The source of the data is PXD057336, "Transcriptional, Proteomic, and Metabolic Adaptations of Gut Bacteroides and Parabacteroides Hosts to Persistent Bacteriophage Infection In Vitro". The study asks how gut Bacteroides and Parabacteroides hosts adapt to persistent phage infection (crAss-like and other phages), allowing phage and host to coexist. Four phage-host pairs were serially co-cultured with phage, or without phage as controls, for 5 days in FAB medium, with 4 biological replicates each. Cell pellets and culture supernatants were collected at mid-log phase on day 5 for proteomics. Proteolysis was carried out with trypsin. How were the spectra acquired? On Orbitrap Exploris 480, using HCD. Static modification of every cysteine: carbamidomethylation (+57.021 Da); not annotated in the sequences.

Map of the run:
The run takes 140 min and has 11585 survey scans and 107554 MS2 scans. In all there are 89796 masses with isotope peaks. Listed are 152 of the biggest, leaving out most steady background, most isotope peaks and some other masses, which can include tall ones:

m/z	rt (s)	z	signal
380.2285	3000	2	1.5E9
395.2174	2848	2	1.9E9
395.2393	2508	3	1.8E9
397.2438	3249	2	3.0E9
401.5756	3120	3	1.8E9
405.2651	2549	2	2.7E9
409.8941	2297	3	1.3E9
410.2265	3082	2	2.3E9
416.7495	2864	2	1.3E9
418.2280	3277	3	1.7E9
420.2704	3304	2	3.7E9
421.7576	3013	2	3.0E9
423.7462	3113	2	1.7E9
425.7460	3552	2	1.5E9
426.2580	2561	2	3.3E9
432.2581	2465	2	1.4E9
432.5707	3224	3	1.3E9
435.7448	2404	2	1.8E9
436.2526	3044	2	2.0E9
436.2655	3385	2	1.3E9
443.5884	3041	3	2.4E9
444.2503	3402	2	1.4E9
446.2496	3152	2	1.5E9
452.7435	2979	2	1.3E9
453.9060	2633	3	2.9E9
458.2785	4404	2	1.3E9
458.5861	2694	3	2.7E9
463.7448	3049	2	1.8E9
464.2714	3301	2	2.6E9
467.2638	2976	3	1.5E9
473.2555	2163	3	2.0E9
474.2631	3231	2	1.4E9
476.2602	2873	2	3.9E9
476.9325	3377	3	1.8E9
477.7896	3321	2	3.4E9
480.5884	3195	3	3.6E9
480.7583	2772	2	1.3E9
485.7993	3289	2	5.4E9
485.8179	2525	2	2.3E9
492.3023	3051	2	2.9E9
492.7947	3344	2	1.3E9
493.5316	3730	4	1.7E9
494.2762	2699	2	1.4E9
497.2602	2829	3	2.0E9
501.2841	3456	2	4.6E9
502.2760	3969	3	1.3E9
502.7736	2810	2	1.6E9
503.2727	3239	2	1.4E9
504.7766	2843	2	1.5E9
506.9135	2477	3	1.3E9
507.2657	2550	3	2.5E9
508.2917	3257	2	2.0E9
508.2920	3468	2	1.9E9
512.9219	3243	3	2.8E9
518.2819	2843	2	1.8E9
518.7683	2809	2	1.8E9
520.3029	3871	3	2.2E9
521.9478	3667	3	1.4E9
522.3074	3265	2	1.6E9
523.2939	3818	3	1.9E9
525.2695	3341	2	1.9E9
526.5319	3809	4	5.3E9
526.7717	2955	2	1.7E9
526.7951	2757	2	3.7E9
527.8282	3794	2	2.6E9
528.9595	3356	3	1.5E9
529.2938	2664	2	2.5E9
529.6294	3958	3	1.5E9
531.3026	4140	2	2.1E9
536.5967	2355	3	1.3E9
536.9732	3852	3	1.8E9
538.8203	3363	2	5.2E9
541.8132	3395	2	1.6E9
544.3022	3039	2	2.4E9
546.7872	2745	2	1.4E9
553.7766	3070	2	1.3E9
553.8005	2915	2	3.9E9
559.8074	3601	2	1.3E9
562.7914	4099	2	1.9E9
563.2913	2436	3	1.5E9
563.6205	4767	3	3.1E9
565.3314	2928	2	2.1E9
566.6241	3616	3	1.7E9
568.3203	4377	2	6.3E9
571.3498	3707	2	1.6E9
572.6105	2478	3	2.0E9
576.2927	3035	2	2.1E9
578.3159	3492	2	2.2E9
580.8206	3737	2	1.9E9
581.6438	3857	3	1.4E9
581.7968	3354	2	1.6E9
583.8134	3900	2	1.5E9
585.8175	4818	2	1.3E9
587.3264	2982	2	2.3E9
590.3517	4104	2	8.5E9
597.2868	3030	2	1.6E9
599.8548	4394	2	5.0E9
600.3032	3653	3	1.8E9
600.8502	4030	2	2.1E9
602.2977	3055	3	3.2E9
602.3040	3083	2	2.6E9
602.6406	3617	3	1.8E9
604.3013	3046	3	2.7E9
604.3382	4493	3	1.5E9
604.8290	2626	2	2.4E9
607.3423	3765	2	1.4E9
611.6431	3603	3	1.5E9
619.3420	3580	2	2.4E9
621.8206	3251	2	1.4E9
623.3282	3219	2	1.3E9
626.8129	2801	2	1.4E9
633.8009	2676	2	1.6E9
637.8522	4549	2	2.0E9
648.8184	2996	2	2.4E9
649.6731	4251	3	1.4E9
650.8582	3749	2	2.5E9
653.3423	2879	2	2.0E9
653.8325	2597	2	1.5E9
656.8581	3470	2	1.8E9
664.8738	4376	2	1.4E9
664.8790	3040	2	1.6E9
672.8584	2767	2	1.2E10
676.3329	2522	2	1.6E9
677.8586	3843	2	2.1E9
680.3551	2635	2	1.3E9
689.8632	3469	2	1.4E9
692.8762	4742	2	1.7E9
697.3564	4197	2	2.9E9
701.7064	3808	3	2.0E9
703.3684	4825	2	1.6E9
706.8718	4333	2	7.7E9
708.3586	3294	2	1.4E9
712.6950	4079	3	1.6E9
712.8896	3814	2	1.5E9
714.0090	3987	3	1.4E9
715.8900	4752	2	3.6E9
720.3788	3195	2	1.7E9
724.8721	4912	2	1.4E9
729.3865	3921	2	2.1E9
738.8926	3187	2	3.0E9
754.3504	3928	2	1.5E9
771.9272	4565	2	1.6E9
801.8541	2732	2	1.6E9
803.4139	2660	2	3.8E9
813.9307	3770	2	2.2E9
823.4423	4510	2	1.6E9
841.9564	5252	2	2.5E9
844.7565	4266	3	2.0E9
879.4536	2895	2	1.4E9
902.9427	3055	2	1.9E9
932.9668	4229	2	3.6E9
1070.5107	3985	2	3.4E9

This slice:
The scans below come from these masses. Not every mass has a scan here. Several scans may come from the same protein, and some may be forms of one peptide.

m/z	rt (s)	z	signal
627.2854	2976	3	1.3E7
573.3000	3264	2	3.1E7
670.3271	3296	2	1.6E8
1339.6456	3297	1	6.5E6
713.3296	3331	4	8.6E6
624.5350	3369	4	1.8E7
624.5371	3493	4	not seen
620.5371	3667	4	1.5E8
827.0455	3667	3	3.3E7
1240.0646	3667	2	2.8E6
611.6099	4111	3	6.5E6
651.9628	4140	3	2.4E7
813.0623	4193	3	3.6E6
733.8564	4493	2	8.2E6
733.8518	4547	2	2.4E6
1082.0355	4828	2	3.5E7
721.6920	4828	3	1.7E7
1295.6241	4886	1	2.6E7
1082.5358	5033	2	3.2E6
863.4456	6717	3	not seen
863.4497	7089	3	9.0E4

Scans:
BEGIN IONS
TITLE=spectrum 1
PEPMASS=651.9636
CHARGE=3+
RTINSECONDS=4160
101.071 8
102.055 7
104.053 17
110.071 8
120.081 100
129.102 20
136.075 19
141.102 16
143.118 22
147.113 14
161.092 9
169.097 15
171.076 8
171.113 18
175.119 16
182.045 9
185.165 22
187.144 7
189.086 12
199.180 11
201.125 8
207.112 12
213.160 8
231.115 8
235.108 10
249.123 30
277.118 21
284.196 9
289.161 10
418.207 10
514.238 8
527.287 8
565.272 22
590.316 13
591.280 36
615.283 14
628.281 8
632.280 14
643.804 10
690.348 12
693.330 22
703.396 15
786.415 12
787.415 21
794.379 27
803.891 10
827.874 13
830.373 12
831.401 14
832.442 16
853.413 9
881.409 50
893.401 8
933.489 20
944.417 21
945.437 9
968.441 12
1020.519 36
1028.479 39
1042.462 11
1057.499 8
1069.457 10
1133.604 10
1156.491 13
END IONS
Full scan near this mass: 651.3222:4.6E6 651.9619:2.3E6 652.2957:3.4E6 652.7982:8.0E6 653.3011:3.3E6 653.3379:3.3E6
Possible peptides:
1. APMFDTSFINSQTSHDR [0.99]
Explained peaks: 120.081 [Imm-F]; 944.417 [y8]; 104.053 [Imm-M]; 141.102 [a2]; 175.119 [y1]; 169.097 [b2]; 615.283 [y5]; 827.874 [y14^2+]; 830.373 [y7]; 514.238 [y4]; 110.071 [Imm-H]; 628.281 [y16^3+]; 893.401 [y15^2+]; 101.071 [Imm-Q]; 1057.499 [y9]
Probable co-eluting peptide: GLLSTEITAGDVK, charge 2, m/z 652.35; its peaks: 147.113 [y1]; 171.113 [b2]; 284.196 [b3]; 590.316 [y6]; 703.396 [y7]; 832.442 [y8]; 933.489 [y9]; 1020.519 [y10]; 1133.604 [y11]

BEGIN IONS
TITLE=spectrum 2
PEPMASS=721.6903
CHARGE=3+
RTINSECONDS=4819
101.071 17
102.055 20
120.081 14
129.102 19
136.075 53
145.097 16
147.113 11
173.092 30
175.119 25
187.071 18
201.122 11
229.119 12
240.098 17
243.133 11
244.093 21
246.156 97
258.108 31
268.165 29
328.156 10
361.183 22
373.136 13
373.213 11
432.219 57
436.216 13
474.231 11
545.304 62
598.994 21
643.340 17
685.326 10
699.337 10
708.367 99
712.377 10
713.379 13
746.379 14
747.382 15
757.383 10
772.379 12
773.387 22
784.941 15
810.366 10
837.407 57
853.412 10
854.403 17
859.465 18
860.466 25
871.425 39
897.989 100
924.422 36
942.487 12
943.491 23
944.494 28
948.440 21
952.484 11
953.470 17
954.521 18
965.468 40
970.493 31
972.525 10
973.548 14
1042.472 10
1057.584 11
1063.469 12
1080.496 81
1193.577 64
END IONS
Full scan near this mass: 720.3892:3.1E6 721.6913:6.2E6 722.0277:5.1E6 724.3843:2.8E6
Possible peptides:
1. ATLSGNVNNVLDQEYIADAR [0.99]
Explained peaks: 708.367 [y6]; 246.156 [y2]; 1080.496 [y9]; 1193.577 [y10]; 545.304 [y5]; 432.219 [y4]; 837.407 [y7]; 136.075 [Imm-Y]; 965.468 [y8]; 871.425 [b9]; 258.108 [int. QE]; 970.493 [b10]; 173.092 [b2]; 268.165 [b3-H2O]; 175.119 [y1]; 361.183 [y3]; 244.093 [int. DQ]; 948.440 [y8-NH3]; 102.055 [Imm-E]; 187.071 [int. AD]; 240.098 [int. QE-H2O]; 854.403 [b9-NH3]; 953.470 [b10-NH3]; 643.340 [b7]; 101.071 [Imm-Q]; 145.097 [a2]; 373.136 [int. DQE]; 229.119 [int. LD]; 1063.469 [y9-NH3]; 201.122 [int. LS]; 474.231 [y8-H2O^2+]; 952.484 [b10-H2O]; 757.383 [b8]; 853.412 [b9-H2O]

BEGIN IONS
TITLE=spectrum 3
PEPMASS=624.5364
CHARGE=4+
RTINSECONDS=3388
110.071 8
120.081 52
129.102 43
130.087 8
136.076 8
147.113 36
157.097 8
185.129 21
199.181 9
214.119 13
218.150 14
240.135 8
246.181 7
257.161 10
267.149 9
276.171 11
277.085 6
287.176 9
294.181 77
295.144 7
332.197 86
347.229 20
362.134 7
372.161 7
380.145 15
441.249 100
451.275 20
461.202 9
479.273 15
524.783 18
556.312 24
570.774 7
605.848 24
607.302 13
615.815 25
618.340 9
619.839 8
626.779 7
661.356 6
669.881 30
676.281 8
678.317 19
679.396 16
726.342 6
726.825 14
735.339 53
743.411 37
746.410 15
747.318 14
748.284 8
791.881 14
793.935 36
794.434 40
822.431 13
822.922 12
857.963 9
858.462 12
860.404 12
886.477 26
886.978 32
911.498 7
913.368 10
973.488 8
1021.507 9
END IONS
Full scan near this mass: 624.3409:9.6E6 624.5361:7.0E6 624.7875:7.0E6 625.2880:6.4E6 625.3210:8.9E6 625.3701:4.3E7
Possible peptides:
1. APM(+15.99)FDTSFINSQTSHDRNPDAK [0.90]
Explained peaks: 735.339 [y13^2+]; 120.081 [Imm-F]; 129.102 [y1-H2O]; 147.113 [y1]; 678.317 [y12^2+]; 726.825 [y13-NH3^2+]; 218.150 [y2]; 791.881 [y14^2+]; 913.368 [b8]; 130.087 [y1-NH3]; 110.071 [Imm-H]; 570.774 [y10^2+]

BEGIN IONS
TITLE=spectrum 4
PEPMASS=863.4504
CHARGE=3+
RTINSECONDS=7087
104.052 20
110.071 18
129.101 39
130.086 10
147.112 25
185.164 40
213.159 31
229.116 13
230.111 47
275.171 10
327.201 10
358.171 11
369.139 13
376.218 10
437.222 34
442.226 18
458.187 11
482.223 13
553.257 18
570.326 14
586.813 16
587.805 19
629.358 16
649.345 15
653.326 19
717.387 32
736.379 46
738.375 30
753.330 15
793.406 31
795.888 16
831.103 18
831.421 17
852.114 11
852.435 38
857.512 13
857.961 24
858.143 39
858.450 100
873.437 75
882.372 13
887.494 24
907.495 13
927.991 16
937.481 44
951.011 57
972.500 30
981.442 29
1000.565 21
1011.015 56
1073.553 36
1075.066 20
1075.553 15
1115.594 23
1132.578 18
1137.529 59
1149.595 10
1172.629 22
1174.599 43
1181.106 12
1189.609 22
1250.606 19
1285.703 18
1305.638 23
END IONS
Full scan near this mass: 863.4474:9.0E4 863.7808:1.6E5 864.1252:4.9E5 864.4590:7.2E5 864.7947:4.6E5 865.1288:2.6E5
Possible peptides:
1. IDMDNVSVGGSAQTTAALGLGVRPMK [0.90]
Explained peaks: 951.011 [y20^2+]; 129.101 [y1-H2O]; 147.112 [y1]; 857.961 [y18^2+]; 104.052 [Imm-M]; 229.116 [b2]; 907.495 [y19^2+]; 130.086 [y1-NH3]
Probable co-eluting peptide: VLNDKFGILDGLMTTVHSTTATQK, charge 3, m/z 864.12; its peaks: 213.159 [b2]; 275.171 [y2]; 327.201 [b3]; 376.218 [y3]; 442.226 [b4]; 649.345 [y6]; 717.387 [b6]; 736.379 [y7]; 873.437 [y8]; 887.494 [b8]; 972.500 [y9]; 1073.553 [y10]; 1172.629 [b11]; 1174.599 [y11]; 1285.703 [b12]; 1305.638 [y12]

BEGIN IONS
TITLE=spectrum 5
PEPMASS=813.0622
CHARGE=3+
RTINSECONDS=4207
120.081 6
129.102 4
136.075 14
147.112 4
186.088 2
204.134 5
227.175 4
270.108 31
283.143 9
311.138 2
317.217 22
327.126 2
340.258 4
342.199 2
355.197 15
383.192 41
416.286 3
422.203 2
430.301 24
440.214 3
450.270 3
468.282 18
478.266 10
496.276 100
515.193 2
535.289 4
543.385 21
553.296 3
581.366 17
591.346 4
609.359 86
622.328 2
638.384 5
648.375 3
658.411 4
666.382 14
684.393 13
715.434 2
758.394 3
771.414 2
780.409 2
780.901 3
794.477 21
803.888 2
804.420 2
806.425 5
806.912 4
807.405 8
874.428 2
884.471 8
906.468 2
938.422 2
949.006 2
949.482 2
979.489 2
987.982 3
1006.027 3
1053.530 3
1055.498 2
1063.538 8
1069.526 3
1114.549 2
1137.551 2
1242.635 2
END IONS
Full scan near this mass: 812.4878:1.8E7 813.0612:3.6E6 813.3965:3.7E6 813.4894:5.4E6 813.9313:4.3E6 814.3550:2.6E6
Possible peptides:
1. GGANYNLTENHNVFVNAGYINR [0.90]
Explained peaks: 136.075 [Imm-Y]; 807.405 [y7]; 120.081 [Imm-F]; 1053.530 [y9]; 987.982 [y17^2+]; 1069.526 [y18^2+]; 874.428 [y15^2+]; 622.328 [y5]; 906.468 [y8]; 186.088 [b3]; 979.489 [y17-NH3^2+]

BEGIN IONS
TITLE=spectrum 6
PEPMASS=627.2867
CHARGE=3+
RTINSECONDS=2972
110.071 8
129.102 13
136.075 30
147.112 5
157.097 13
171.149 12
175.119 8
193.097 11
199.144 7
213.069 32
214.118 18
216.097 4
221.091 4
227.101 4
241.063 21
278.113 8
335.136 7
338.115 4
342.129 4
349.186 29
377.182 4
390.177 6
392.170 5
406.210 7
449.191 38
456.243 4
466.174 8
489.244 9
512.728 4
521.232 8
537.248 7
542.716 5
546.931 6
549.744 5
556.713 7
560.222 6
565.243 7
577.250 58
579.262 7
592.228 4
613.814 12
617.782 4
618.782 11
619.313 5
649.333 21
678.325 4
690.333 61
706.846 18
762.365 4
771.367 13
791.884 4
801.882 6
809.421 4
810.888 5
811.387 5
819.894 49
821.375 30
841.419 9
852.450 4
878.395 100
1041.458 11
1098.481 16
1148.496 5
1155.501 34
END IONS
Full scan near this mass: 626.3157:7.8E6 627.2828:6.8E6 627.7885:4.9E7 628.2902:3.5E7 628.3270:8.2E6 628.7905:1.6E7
Possible peptides: no reliable match
Some peaks fit a peptide that may have been co-isolated: VGGYGMIQGGCR, charge 2, m/z 627.79; its peaks: 157.097 [b2]; 175.119 [y1]; 214.118 [b3]; 377.182 [b4]; 392.170 [y3]; 449.191 [y4]; 565.243 [b6]; 577.250 [y5]; 678.325 [b7]; 690.333 [y6]; 821.375 [y7]; 878.395 [y8]; 1041.458 [y9]; 1098.481 [y10]; 1155.501 [y11]

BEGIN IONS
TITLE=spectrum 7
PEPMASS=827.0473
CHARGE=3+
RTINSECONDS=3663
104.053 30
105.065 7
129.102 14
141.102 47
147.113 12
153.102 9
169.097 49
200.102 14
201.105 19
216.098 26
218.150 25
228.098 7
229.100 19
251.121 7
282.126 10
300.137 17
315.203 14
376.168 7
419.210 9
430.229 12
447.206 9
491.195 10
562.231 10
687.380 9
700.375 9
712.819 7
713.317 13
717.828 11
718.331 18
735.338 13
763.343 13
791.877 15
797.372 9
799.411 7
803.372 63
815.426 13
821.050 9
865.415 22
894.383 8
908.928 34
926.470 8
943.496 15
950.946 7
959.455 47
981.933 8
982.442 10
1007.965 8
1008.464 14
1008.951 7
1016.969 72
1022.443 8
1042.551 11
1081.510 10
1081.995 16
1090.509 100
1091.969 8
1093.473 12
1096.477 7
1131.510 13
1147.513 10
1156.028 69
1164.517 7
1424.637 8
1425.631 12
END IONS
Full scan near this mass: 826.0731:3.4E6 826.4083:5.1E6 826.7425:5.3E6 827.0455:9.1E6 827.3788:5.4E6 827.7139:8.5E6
Relative to scan 3, the neutral mass is about 16.00 Da lighter. Recurring here: scan 3's y1, y2, y13^2+ and y14^2+.
Possible peptides:
1. APMFDTSFINSQTSHDRNPDAK [0.99]
Explained peaks: 1090.509 [y19^2+]; 1016.969 [y18^2+]; 1156.028 [y20^2+]; 803.372 [y21^3+]; 169.097 [b2]; 141.102 [a2]; 959.455 [y17^2+]; 908.928 [y16^2+]; 104.053 [Imm-M]; 216.098 [int. SQ]; 218.150 [y2]; 865.415 [y15^2+]; 201.105 [int. PM-CO]; 229.100 [int. PM]; 300.137 [b3]; 1081.995 [y19-NH3^2+]; 791.877 [y14^2+]; 129.102 [y1-H2O]; 1008.464 [y18-NH3^2+]; 735.338 [y13^2+]; 147.113 [y1]; 430.229 [y4]; 1147.513 [y20-NH3^2+]; 282.126 [b3-H2O]; 491.195 [int. PMFD]; 562.231 [b5]; 447.206 [b4]; 821.050 [parent-H2O^3+]; 700.375 [y6]; 419.210 [a4]; 1007.965 [y18-H2O^2+]; 950.946 [y17-NH3^2+]; 376.168 [int. PMF]

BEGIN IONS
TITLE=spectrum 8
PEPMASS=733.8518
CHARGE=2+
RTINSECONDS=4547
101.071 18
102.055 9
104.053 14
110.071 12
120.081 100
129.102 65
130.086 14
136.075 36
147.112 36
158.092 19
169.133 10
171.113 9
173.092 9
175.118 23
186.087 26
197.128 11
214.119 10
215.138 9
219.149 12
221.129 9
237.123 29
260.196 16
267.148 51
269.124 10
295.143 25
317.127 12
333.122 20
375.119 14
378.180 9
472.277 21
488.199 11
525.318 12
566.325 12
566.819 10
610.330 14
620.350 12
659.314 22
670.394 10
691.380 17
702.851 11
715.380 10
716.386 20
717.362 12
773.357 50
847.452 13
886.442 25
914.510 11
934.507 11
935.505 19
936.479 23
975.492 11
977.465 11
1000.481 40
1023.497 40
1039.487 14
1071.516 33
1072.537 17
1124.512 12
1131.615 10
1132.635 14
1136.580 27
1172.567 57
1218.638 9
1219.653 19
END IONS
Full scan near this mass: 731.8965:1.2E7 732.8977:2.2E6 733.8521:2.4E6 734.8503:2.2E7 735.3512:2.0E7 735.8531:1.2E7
Possible peptides:
1. FFTANLNGYYTR [0.90]
Explained peaks: 120.081 [Imm-F]; 1172.567 [y10]; 267.148 [a2]; 773.357 [y6]; 1000.481 [y8]; 136.075 [Imm-Y]; 1071.516 [y9]; 295.143 [b2]; 886.442 [y7]; 175.118 [y1]; 659.314 [y5]; 158.092 [y1-NH3]; 378.180 [b3-H2O]
Probable co-eluting peptide: NAM(+15.99)LSNMACSLIK, charge 2, m/z 734.85; its peaks: 147.112 [y1]; 186.087 [b2]; 260.196 [y2]; 333.122 [b3]; 691.380 [y6]; 1023.497 [y9]; 1136.580 [y10]

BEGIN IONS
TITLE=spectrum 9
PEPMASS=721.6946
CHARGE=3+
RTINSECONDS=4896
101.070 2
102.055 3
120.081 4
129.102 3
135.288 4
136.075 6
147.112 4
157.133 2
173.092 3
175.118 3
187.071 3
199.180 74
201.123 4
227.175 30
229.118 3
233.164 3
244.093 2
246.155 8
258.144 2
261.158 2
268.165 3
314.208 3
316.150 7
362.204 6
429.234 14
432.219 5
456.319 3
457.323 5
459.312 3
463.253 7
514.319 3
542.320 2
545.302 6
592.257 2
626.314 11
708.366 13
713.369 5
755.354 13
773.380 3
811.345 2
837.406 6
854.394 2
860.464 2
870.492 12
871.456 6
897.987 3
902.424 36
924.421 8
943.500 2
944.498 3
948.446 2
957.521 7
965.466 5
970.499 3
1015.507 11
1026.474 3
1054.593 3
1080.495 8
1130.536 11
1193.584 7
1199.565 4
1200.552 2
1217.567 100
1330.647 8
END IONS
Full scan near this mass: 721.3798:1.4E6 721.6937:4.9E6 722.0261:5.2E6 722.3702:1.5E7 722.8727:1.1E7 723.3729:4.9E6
Same precursor as scan 2. The peaks in common include that scan's y2, y4, y5, y6, y7, y8, y9 and y10.
Possible peptides:
1. ATLSGNVNNVLDQEYIADAR [0.99]
Explained peaks: 708.366 [y6]; 626.314 [b7-NH3]; 246.155 [y2]; 1080.495 [y9]; 1193.584 [y10]; 545.302 [y5]; 136.075 [Imm-Y]; 837.406 [y7]; 432.219 [y4]; 965.466 [y8]; 970.499 [b10]; 102.055 [Imm-E]; 173.092 [b2]; 175.118 [y1]; 268.165 [b3-H2O]; 948.446 [y8-NH3]; 854.394 [b9-NH3]; 101.070 [Imm-Q]
Probable co-eluting peptide: IISDIFEYTSQK, charge 2, m/z 722.37; its peaks: 147.112 [y1]; 227.175 [b2]; 314.208 [b3]; 362.204 [y3]; 429.234 [b4]; 463.253 [y4]; 542.320 [b5]; 755.354 [y6]; 902.424 [y7]; 1015.507 [y8]; 1130.536 [y9]; 1217.567 [y10]; 1330.647 [y11]

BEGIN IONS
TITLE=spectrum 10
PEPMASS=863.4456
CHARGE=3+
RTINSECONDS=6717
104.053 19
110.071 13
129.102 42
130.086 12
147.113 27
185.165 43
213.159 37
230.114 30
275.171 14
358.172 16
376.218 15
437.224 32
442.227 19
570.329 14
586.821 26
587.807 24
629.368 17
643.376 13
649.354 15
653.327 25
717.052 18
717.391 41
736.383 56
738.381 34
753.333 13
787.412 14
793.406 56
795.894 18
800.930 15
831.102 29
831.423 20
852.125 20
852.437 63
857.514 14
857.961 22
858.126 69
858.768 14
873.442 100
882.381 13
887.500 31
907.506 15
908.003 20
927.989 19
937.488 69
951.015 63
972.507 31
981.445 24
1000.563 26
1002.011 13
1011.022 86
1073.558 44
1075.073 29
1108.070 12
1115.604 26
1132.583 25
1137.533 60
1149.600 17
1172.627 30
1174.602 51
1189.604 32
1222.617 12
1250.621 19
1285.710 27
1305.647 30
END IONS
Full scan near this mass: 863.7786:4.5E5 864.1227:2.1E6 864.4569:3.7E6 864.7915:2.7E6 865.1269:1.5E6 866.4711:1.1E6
Same precursor as scan 4, but 6 min earlier. Recurring here: scan 4's y1, y18^2+, y19^2+ and y20^2+.
Possible peptides:
1. IDMDNVSVGGSAQTTAALGLGVRPMK [0.90]
Explained peaks: 951.015 [y20^2+]; 129.102 [y1-H2O]; 147.113 [y1]; 1000.563 [y21^2+]; 857.961 [y18^2+]; 908.003 [y19^2+ 13C]; 104.053 [Imm-M]; 800.930 [y16^2+]; 907.506 [y19^2+]; 857.514 [y8]; 130.086 [y1-NH3]
Probable co-eluting peptide: VLNDKFGILDGLMTTVHSTTATQK, charge 3, m/z 864.12; its peaks: 213.159 [b2]; 275.171 [y2]; 376.218 [y3]; 442.227 [b4]; 649.354 [y6]; 717.391 [b6]; 736.383 [y7]; 873.442 [y8]; 887.500 [b8]; 972.507 [y9]; 1073.558 [y10]; 1115.604 [b10]; 1172.627 [b11]; 1174.602 [y11]; 1285.710 [b12]; 1305.647 [y12]

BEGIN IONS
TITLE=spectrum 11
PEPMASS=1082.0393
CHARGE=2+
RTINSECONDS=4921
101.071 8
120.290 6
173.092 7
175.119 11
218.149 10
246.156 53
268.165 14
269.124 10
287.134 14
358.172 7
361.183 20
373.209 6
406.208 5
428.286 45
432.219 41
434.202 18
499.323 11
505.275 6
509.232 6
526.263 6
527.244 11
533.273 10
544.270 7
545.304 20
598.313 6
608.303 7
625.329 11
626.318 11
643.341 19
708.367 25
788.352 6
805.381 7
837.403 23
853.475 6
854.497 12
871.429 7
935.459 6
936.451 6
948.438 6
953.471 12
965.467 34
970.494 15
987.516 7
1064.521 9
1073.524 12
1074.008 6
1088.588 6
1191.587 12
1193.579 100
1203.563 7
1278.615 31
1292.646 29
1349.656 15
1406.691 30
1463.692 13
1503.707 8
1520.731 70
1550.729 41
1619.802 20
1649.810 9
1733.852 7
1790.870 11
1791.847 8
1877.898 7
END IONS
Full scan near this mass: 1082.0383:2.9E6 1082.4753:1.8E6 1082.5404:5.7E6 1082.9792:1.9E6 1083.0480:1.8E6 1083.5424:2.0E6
Same neutral mass as scan 9, at another charge and at about the same time. Recurring here: scan 9's y1, y2, y4, y5, y6, y7, y8 and y10.
Possible peptides:
1. ATLSGNVNNVLDQEYIADAR [0.99]
Explained peaks: 1193.579 [y10]; 1520.731 [y13]; 246.156 [y2]; 432.219 [y4]; 965.467 [y8]; 1406.691 [y12]; 1292.646 [y11]; 708.367 [y6]; 837.403 [y7]; 545.304 [y5]; 1619.802 [y14]; 361.183 [y3]; 643.341 [b7]; 970.494 [b10]; 268.165 [b3-H2O]; 1073.524 [parent-NH3^2+]; 953.471 [b10-NH3]; 1790.870 [y16]; 626.318 [b7-NH3]; 175.119 [y1]; 527.244 [b6-NH3]; 625.329 [b7-H2O]; 1503.707 [y13-NH3]; 101.071 [Imm-Q]; 871.429 [b9]; 544.270 [b6]; 358.172 [int. SGNV]; 1733.852 [y15]; 1877.898 [y17]; 173.092 [b2]; 526.263 [b6-H2O]; 373.209 [b4]; 948.438 [y8-NH3]

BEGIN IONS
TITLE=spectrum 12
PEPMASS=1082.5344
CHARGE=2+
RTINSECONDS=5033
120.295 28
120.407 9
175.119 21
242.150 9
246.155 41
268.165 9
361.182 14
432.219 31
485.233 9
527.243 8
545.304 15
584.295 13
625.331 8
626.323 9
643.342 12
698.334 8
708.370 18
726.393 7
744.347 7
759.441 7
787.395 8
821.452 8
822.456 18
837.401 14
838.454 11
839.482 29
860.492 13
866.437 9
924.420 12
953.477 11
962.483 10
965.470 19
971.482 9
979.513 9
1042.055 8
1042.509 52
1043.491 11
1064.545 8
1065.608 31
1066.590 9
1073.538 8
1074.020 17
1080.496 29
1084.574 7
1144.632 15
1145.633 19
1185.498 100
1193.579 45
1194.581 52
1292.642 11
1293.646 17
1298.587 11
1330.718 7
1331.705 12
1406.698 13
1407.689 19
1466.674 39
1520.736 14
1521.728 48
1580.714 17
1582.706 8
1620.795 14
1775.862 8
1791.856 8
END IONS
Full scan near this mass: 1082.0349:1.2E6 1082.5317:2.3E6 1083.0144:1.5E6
Relative to scan 11, this peptide measures about 0.99 Da heavier. Shared peaks include that scan's y4, y5, y6, y7, y8, y10, y11 and y12. Moved by the same mass: scan 11's b10 to 971.482, y13 to 1521.728, y14 to 1620.795, y16 to 1791.856.
Possible peptides:
1. ATLSGNVN(+0.98)NVLDQEYIADAR [0.70]
2. ATLSGNVNN(+0.98)VLDQEYIADAR [0.25]
Positional isomers that this scan does not fully resolve.
Explained peaks (top candidate): 1194.581 [y10 13C]; 1521.728 [y13]; 1193.579 [y10]; 246.155 [y2]; 432.219 [y4]; 1080.496 [y9]; 175.119 [y1]; 965.470 [y8]; 708.370 [y6]; 1293.646 [y11 13C]; 1074.020 [parent-NH3^2+]; 545.304 [y5]; 361.182 [y3]; 837.401 [y7]; 1620.795 [y14]; 1406.698 [y12]; 643.342 [b7]; 1292.642 [y11]; 953.477 [b10-H2O]; 971.482 [b10]; 626.323 [b7-NH3]; 268.165 [b3-H2O]; 625.331 [b7-H2O]; 527.243 [b6-NH3]; 1791.856 [y16]; 1073.538 [parent-H2O^2+]; 1084.574 [b11]

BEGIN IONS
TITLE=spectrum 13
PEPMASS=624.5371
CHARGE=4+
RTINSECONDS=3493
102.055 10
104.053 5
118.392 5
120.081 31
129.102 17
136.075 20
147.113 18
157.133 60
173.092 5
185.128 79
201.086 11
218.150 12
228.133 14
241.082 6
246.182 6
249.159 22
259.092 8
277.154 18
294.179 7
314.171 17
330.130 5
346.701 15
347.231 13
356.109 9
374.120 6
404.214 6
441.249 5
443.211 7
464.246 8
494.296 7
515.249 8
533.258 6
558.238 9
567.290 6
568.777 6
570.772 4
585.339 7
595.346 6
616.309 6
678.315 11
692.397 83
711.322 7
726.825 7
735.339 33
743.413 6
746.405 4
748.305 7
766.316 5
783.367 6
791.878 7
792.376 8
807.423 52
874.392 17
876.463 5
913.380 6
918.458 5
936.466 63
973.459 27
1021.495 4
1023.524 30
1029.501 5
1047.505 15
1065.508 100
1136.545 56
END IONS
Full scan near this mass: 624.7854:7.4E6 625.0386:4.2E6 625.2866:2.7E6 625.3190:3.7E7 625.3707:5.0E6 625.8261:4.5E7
Same precursor as scan 3, but 2 min later. Recurring here: scan 3's b8, y1, y2, y10^2+, y12^2+, y13^2+ and y14^2+.
Possible peptides:
1. APM(+15.99)FDTSFINSQTSHDRNPDAK [0.90]
Explained peaks: 735.339 [y13^2+]; 120.081 [Imm-F]; 147.113 [y1]; 129.102 [y1-H2O]; 218.150 [y2]; 678.315 [y12^2+]; 792.376 [y14^2+ 13C]; 791.878 [y14^2+]; 726.825 [y13-NH3^2+]; 748.305 [b7-H2O]; 783.367 [y14-NH3^2+]; 913.380 [b8]; 104.053 [Imm-M]; 766.316 [b7]; 570.772 [y10^2+]
Probable co-eluting peptide: LAEEDPTFTVK, charge 2, m/z 625.32; its peaks: 185.128 [b2]; 246.182 [y2]; 314.171 [b3]; 443.211 [b4]; 494.296 [y4]; 558.238 [b5]; 595.346 [y5]; 692.397 [y6]; 807.423 [y7]; 936.466 [y8]; 1065.508 [y9]; 1136.545 [y10]

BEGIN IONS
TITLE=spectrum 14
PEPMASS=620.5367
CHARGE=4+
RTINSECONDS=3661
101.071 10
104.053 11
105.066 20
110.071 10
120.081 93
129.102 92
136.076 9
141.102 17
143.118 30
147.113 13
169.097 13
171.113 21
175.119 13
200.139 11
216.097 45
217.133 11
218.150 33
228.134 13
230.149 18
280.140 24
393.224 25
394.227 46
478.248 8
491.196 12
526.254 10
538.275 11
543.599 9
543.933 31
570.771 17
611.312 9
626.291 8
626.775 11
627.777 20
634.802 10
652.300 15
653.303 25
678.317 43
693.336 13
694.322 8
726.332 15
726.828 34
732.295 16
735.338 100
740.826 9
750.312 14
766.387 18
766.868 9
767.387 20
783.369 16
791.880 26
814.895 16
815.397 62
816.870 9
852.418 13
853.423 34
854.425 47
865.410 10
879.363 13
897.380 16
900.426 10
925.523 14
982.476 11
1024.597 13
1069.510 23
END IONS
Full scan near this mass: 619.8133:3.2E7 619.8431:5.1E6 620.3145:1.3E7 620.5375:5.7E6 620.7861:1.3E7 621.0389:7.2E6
Same neutral mass as scan 7, in a different charge state and at about the same time. Shared peaks include that scan's b2, y1, y2, y13^2+, y14^2+ and y15^2+.
Possible peptides:
1. APMFDTSFINSQTSHDRNPDAK [0.90]
Explained peaks: 735.338 [y13^2+]; 120.081 [Imm-F]; 129.102 [y1-H2O]; 815.397 [y7]; 216.097 [int. SQ]; 678.317 [y12^2+]; 726.828 [y13-NH3^2+]; 218.150 [y2]; 791.880 [y14^2+]; 141.102 [a2]; 570.771 [y10^2+]; 897.380 [b8]; 732.295 [b7-H2O]; 783.369 [y14-NH3^2+]; 726.332 [y13-H2O^2+]; 750.312 [b7]; 147.113 [y1]; 879.363 [b8-H2O]; 228.134 [int. IN]; 169.097 [b2]; 491.196 [int. PMFD]; 200.139 [y2-H2O]; 104.053 [Imm-M]; 865.410 [y15^2+]; 634.802 [y11^2+]; 900.426 [y16-NH3^2+]; 101.071 [Imm-Q]; 110.071 [Imm-H]; 626.291 [y11-NH3^2+]

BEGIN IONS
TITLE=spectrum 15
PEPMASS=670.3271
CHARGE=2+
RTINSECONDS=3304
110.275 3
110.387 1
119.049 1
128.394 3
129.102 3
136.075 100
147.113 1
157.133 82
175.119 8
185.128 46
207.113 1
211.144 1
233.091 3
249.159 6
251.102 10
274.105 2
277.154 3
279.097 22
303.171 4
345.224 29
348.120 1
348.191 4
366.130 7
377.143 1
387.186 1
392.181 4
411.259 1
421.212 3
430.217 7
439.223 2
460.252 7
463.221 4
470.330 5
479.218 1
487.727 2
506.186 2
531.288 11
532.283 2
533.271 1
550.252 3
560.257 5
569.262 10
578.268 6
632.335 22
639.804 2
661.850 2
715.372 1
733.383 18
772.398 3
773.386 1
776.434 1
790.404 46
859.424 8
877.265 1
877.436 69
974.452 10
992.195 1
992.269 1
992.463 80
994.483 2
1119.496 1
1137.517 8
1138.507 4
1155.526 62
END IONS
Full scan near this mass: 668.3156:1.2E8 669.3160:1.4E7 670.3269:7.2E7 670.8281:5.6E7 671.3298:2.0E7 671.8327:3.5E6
Possible peptides:
1. ALYDSGTTADGLR [0.99]
Explained peaks: 136.075 [Imm-Y]; 157.133 [a2]; 992.463 [y10]; 877.436 [y9]; 1155.526 [y11]; 790.404 [y8]; 185.128 [b2]; 345.224 [y3]; 279.097 [int. YD]; 632.335 [y6]; 733.383 [y7]; 531.288 [y5]; 251.102 [int. YD-CO]; 569.262 [y11-H2O^2+]; 974.452 [y10-H2O]; 175.119 [y1]; 859.424 [y9-H2O]; 1137.517 [y11-H2O]; 460.252 [y4]; 430.217 [y9-H2O^2+]; 366.130 [int. YDS]; 249.159 [int. LY-CO]; 578.268 [y11^2+]; 348.191 [b3]; 1138.507 [y11-NH3]; 463.221 [b4]; 392.181 [int. LYD]; 772.398 [y8-H2O]; 277.154 [int. LY]; 550.252 [b5]; 487.727 [y10-H2O^2+]; 439.223 [y9^2+]; 348.120 [int. YDS-H2O]; 715.372 [y7-H2O]; 773.386 [y8-NH3]

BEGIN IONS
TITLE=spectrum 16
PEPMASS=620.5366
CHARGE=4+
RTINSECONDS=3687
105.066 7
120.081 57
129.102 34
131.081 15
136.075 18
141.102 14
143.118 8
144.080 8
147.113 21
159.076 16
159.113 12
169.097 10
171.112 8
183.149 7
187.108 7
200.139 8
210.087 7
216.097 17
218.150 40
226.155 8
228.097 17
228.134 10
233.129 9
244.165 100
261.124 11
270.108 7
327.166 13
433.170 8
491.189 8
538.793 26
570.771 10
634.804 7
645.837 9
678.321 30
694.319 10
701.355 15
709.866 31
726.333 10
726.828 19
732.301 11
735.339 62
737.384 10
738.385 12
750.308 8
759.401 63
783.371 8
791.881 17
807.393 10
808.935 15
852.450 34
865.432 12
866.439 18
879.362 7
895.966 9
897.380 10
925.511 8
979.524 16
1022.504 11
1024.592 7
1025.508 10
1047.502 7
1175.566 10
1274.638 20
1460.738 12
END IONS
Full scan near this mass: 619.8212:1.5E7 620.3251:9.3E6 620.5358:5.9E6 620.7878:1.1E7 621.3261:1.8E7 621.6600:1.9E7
The same precursor as scan 14 and at about the same time. The peaks in common include that scan's b8, y1, y2, y10^2+, y11^2+, y12^2+, y13^2+ and y14^2+.
Possible peptides:
1. APMFDTSFINSQTSHDRNPDAK [0.90]
Explained peaks: 735.339 [y13^2+]; 120.081 [Imm-F]; 218.150 [y2]; 129.102 [y1-H2O]; 678.321 [y12^2+]; 147.113 [y1]; 726.828 [y13-NH3^2+]; 791.881 [y14^2+]; 141.102 [a2]; 732.301 [b7-H2O]; 726.333 [y13-H2O^2+]; 570.771 [y10^2+]; 897.380 [b8]; 169.097 [b2]; 200.139 [y2-H2O]; 783.371 [y14-NH3^2+]; 750.308 [b7]; 879.362 [b8-H2O]; 634.804 [y11^2+]

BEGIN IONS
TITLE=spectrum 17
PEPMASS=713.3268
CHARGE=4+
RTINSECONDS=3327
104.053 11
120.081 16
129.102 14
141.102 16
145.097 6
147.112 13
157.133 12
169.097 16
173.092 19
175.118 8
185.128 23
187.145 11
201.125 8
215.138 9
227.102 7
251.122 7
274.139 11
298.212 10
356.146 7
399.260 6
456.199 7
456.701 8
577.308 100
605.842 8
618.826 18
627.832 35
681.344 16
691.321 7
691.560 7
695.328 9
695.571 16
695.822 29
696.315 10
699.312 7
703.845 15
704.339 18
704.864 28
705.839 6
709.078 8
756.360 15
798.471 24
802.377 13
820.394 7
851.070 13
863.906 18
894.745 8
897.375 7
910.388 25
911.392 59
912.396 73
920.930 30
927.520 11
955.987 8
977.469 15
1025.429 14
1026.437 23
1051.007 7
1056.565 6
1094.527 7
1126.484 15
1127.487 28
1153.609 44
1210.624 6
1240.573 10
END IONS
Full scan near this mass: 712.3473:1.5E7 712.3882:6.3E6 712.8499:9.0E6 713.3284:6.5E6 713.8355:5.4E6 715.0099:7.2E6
Against scan 7, this peptide measures about 371.16 Da heavier. The peaks in common include that scan's b2 and y1. Shifted by that mass, divided by the ion's charge: that scan's y13^2+ to 920.930 (y16^2+ here), y14^2+ to 977.469 (y17^2+ here), y15^2+ to 1051.007 (y18^2+ here), y16^2+ to 1094.527 (y19^2+ here).
Possible peptides:
1. APMFDTSFINSQTSHDRNPDAKNEK [0.90]
Explained peaks: 920.930 [y16^2+]; 695.822 [y24^4+ 13C]; 863.906 [y15^2+]; 120.081 [Imm-F]; 169.097 [b2]; 141.102 [a2]; 695.571 [y24^4+]; 977.469 [y17^2+]; 756.360 [y13^2+]; 129.102 [y1-H2O]; 147.112 [y1]; 851.070 [y22^3+]; 104.053 [Imm-M]; 709.078 [parent-NH3^4+]; 894.745 [y23^3+]; 1051.007 [y18^2+]; 1094.527 [y19^2+]; 820.394 [y14^2+]; 897.375 [b8]; 705.839 [y12^2+]

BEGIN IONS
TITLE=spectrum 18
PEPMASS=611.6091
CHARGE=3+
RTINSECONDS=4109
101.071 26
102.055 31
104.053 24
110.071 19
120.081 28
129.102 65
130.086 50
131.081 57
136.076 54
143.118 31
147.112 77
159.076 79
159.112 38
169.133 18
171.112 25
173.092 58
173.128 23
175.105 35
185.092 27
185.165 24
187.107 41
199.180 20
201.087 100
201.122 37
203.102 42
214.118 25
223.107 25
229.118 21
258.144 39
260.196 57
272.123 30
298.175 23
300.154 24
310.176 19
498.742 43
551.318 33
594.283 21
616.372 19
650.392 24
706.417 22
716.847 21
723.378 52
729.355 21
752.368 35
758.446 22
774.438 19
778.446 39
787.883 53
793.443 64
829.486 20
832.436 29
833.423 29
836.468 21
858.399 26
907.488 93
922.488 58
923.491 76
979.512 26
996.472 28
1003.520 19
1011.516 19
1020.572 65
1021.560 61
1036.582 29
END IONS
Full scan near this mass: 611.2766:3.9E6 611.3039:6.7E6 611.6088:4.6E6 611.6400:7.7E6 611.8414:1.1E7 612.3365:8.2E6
Possible peptides:
1. GDVVTDMANAEQYQYK picked at isotope +1 [0.75]
Explained peaks: 147.112 [y1]; 129.102 [y1-H2O]; 136.076 [Imm-Y]; 130.086 [y1-NH3]; 102.055 [Imm-E]; 272.123 [b3]; 101.071 [Imm-Q]; 858.399 [y6]; 104.053 [Imm-M]; 729.355 [y5]; 310.176 [y2]

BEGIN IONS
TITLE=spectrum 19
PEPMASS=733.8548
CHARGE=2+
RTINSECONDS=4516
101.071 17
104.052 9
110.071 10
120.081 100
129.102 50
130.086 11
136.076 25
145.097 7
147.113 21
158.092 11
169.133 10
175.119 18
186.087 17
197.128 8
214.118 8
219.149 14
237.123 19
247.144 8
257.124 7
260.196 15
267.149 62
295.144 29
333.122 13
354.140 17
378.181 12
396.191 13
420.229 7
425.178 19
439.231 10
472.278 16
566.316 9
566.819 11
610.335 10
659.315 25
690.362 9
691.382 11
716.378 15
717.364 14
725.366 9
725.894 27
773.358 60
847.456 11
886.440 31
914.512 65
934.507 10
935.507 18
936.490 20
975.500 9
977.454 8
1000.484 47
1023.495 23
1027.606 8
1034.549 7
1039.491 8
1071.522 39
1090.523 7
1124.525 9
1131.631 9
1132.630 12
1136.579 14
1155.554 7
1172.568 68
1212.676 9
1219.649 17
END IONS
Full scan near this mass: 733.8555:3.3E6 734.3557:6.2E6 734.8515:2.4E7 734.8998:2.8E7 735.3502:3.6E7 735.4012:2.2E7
Same precursor as scan 8. Recurring here: that scan's b2, y1, y5, y6, y7, y8, y9 and y10.
Possible peptides:
1. FFTANLNGYYTR [0.99]
Explained peaks: 120.081 [Imm-F]; 1172.568 [y10]; 267.149 [a2]; 773.358 [y6]; 1000.484 [y8]; 1071.522 [y9]; 886.440 [y7]; 295.144 [b2]; 659.315 [y5]; 136.076 [Imm-Y]; 175.119 [y1]; 396.191 [b3]; 378.181 [b3-H2O]; 158.092 [y1-NH3]; 439.231 [y3]
Probable co-eluting peptide: NAM(+15.99)LSNMACSLIK, charge 2, m/z 734.85; its peaks: 147.113 [y1]; 186.087 [b2]; 260.196 [y2]; 333.122 [b3]; 691.382 [y6]; 1023.495 [y9]; 1136.579 [y10]

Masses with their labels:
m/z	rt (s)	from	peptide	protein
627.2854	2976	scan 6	unassigned	-
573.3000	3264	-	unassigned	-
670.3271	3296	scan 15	ALYDSGTTADGLR	TonB-dependent receptor (A0A3E4KRE7)
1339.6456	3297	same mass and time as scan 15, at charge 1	ALYDSGTTADGLR	TonB-dependent receptor (A0A3E4KRE7)
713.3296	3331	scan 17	APMFDTSFINSQTSHDRNPDAKNEK	TonB-dependent receptor (A0A3E4KRE7)
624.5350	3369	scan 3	APM(+15.99)FDTSFINSQTSHDRNPDAK	TonB-dependent receptor (A0A3E4KRE7)
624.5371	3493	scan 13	APM(+15.99)FDTSFINSQTSHDRNPDAK	TonB-dependent receptor (A0A3E4KRE7)
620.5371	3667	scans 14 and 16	APMFDTSFINSQTSHDRNPDAK	TonB-dependent receptor (A0A3E4KRE7)
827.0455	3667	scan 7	APMFDTSFINSQTSHDRNPDAK	TonB-dependent receptor (A0A3E4KRE7)
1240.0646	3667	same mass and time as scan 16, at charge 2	APMFDTSFINSQTSHDRNPDAK	TonB-dependent receptor (A0A3E4KRE7)
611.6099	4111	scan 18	GDVVTDMANAEQYQYK picked at isotope +1 (uncertain)	TonB-dependent receptor (A0A3E4KRE7), if the peptide is right
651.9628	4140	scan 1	APMFDTSFINSQTSHDR	TonB-dependent receptor (A0A3E4KRE7)
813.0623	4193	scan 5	GGANYNLTENHNVFVNAGYINR	TonB-dependent receptor (A0A3E4KRE7)
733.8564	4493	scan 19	FFTANLNGYYTR	TonB-dependent receptor (A0A3E4KRE7)
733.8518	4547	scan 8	FFTANLNGYYTR	TonB-dependent receptor (A0A3E4KRE7)
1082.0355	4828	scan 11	ATLSGNVNNVLDQEYIADAR	TonB-dependent receptor (A0A3E4KRE7)
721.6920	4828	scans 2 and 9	ATLSGNVNNVLDQEYIADAR	TonB-dependent receptor (A0A3E4KRE7)
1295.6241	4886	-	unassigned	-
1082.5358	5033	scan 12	ATLSGNVN(+0.98)NVLDQEYIADAR (site uncertain)	TonB-dependent receptor (A0A3E4KRE7)
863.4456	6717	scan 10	IDMDNVSVGGSAQTTAALGLGVRPMK	TonB-dependent receptor (A0A3E4KRE7)
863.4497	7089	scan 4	IDMDNVSVGGSAQTTAALGLGVRPMK	TonB-dependent receptor (A0A3E4KRE7)

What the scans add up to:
- Scans 1, 2, 3, 4, 5, 7, 8, 9, 10, 11, 12, 13, 14, 15, 16, 17 and 19: 8 peptides of TonB-dependent receptor (DWX27_23840, A0A3E4KRE7, Bacteroides intestinalis). These scans cover residues 601-647, 661-672, 677-689, 766-791 and 851-870 of its 899 residues. Scan 18 may belong here too.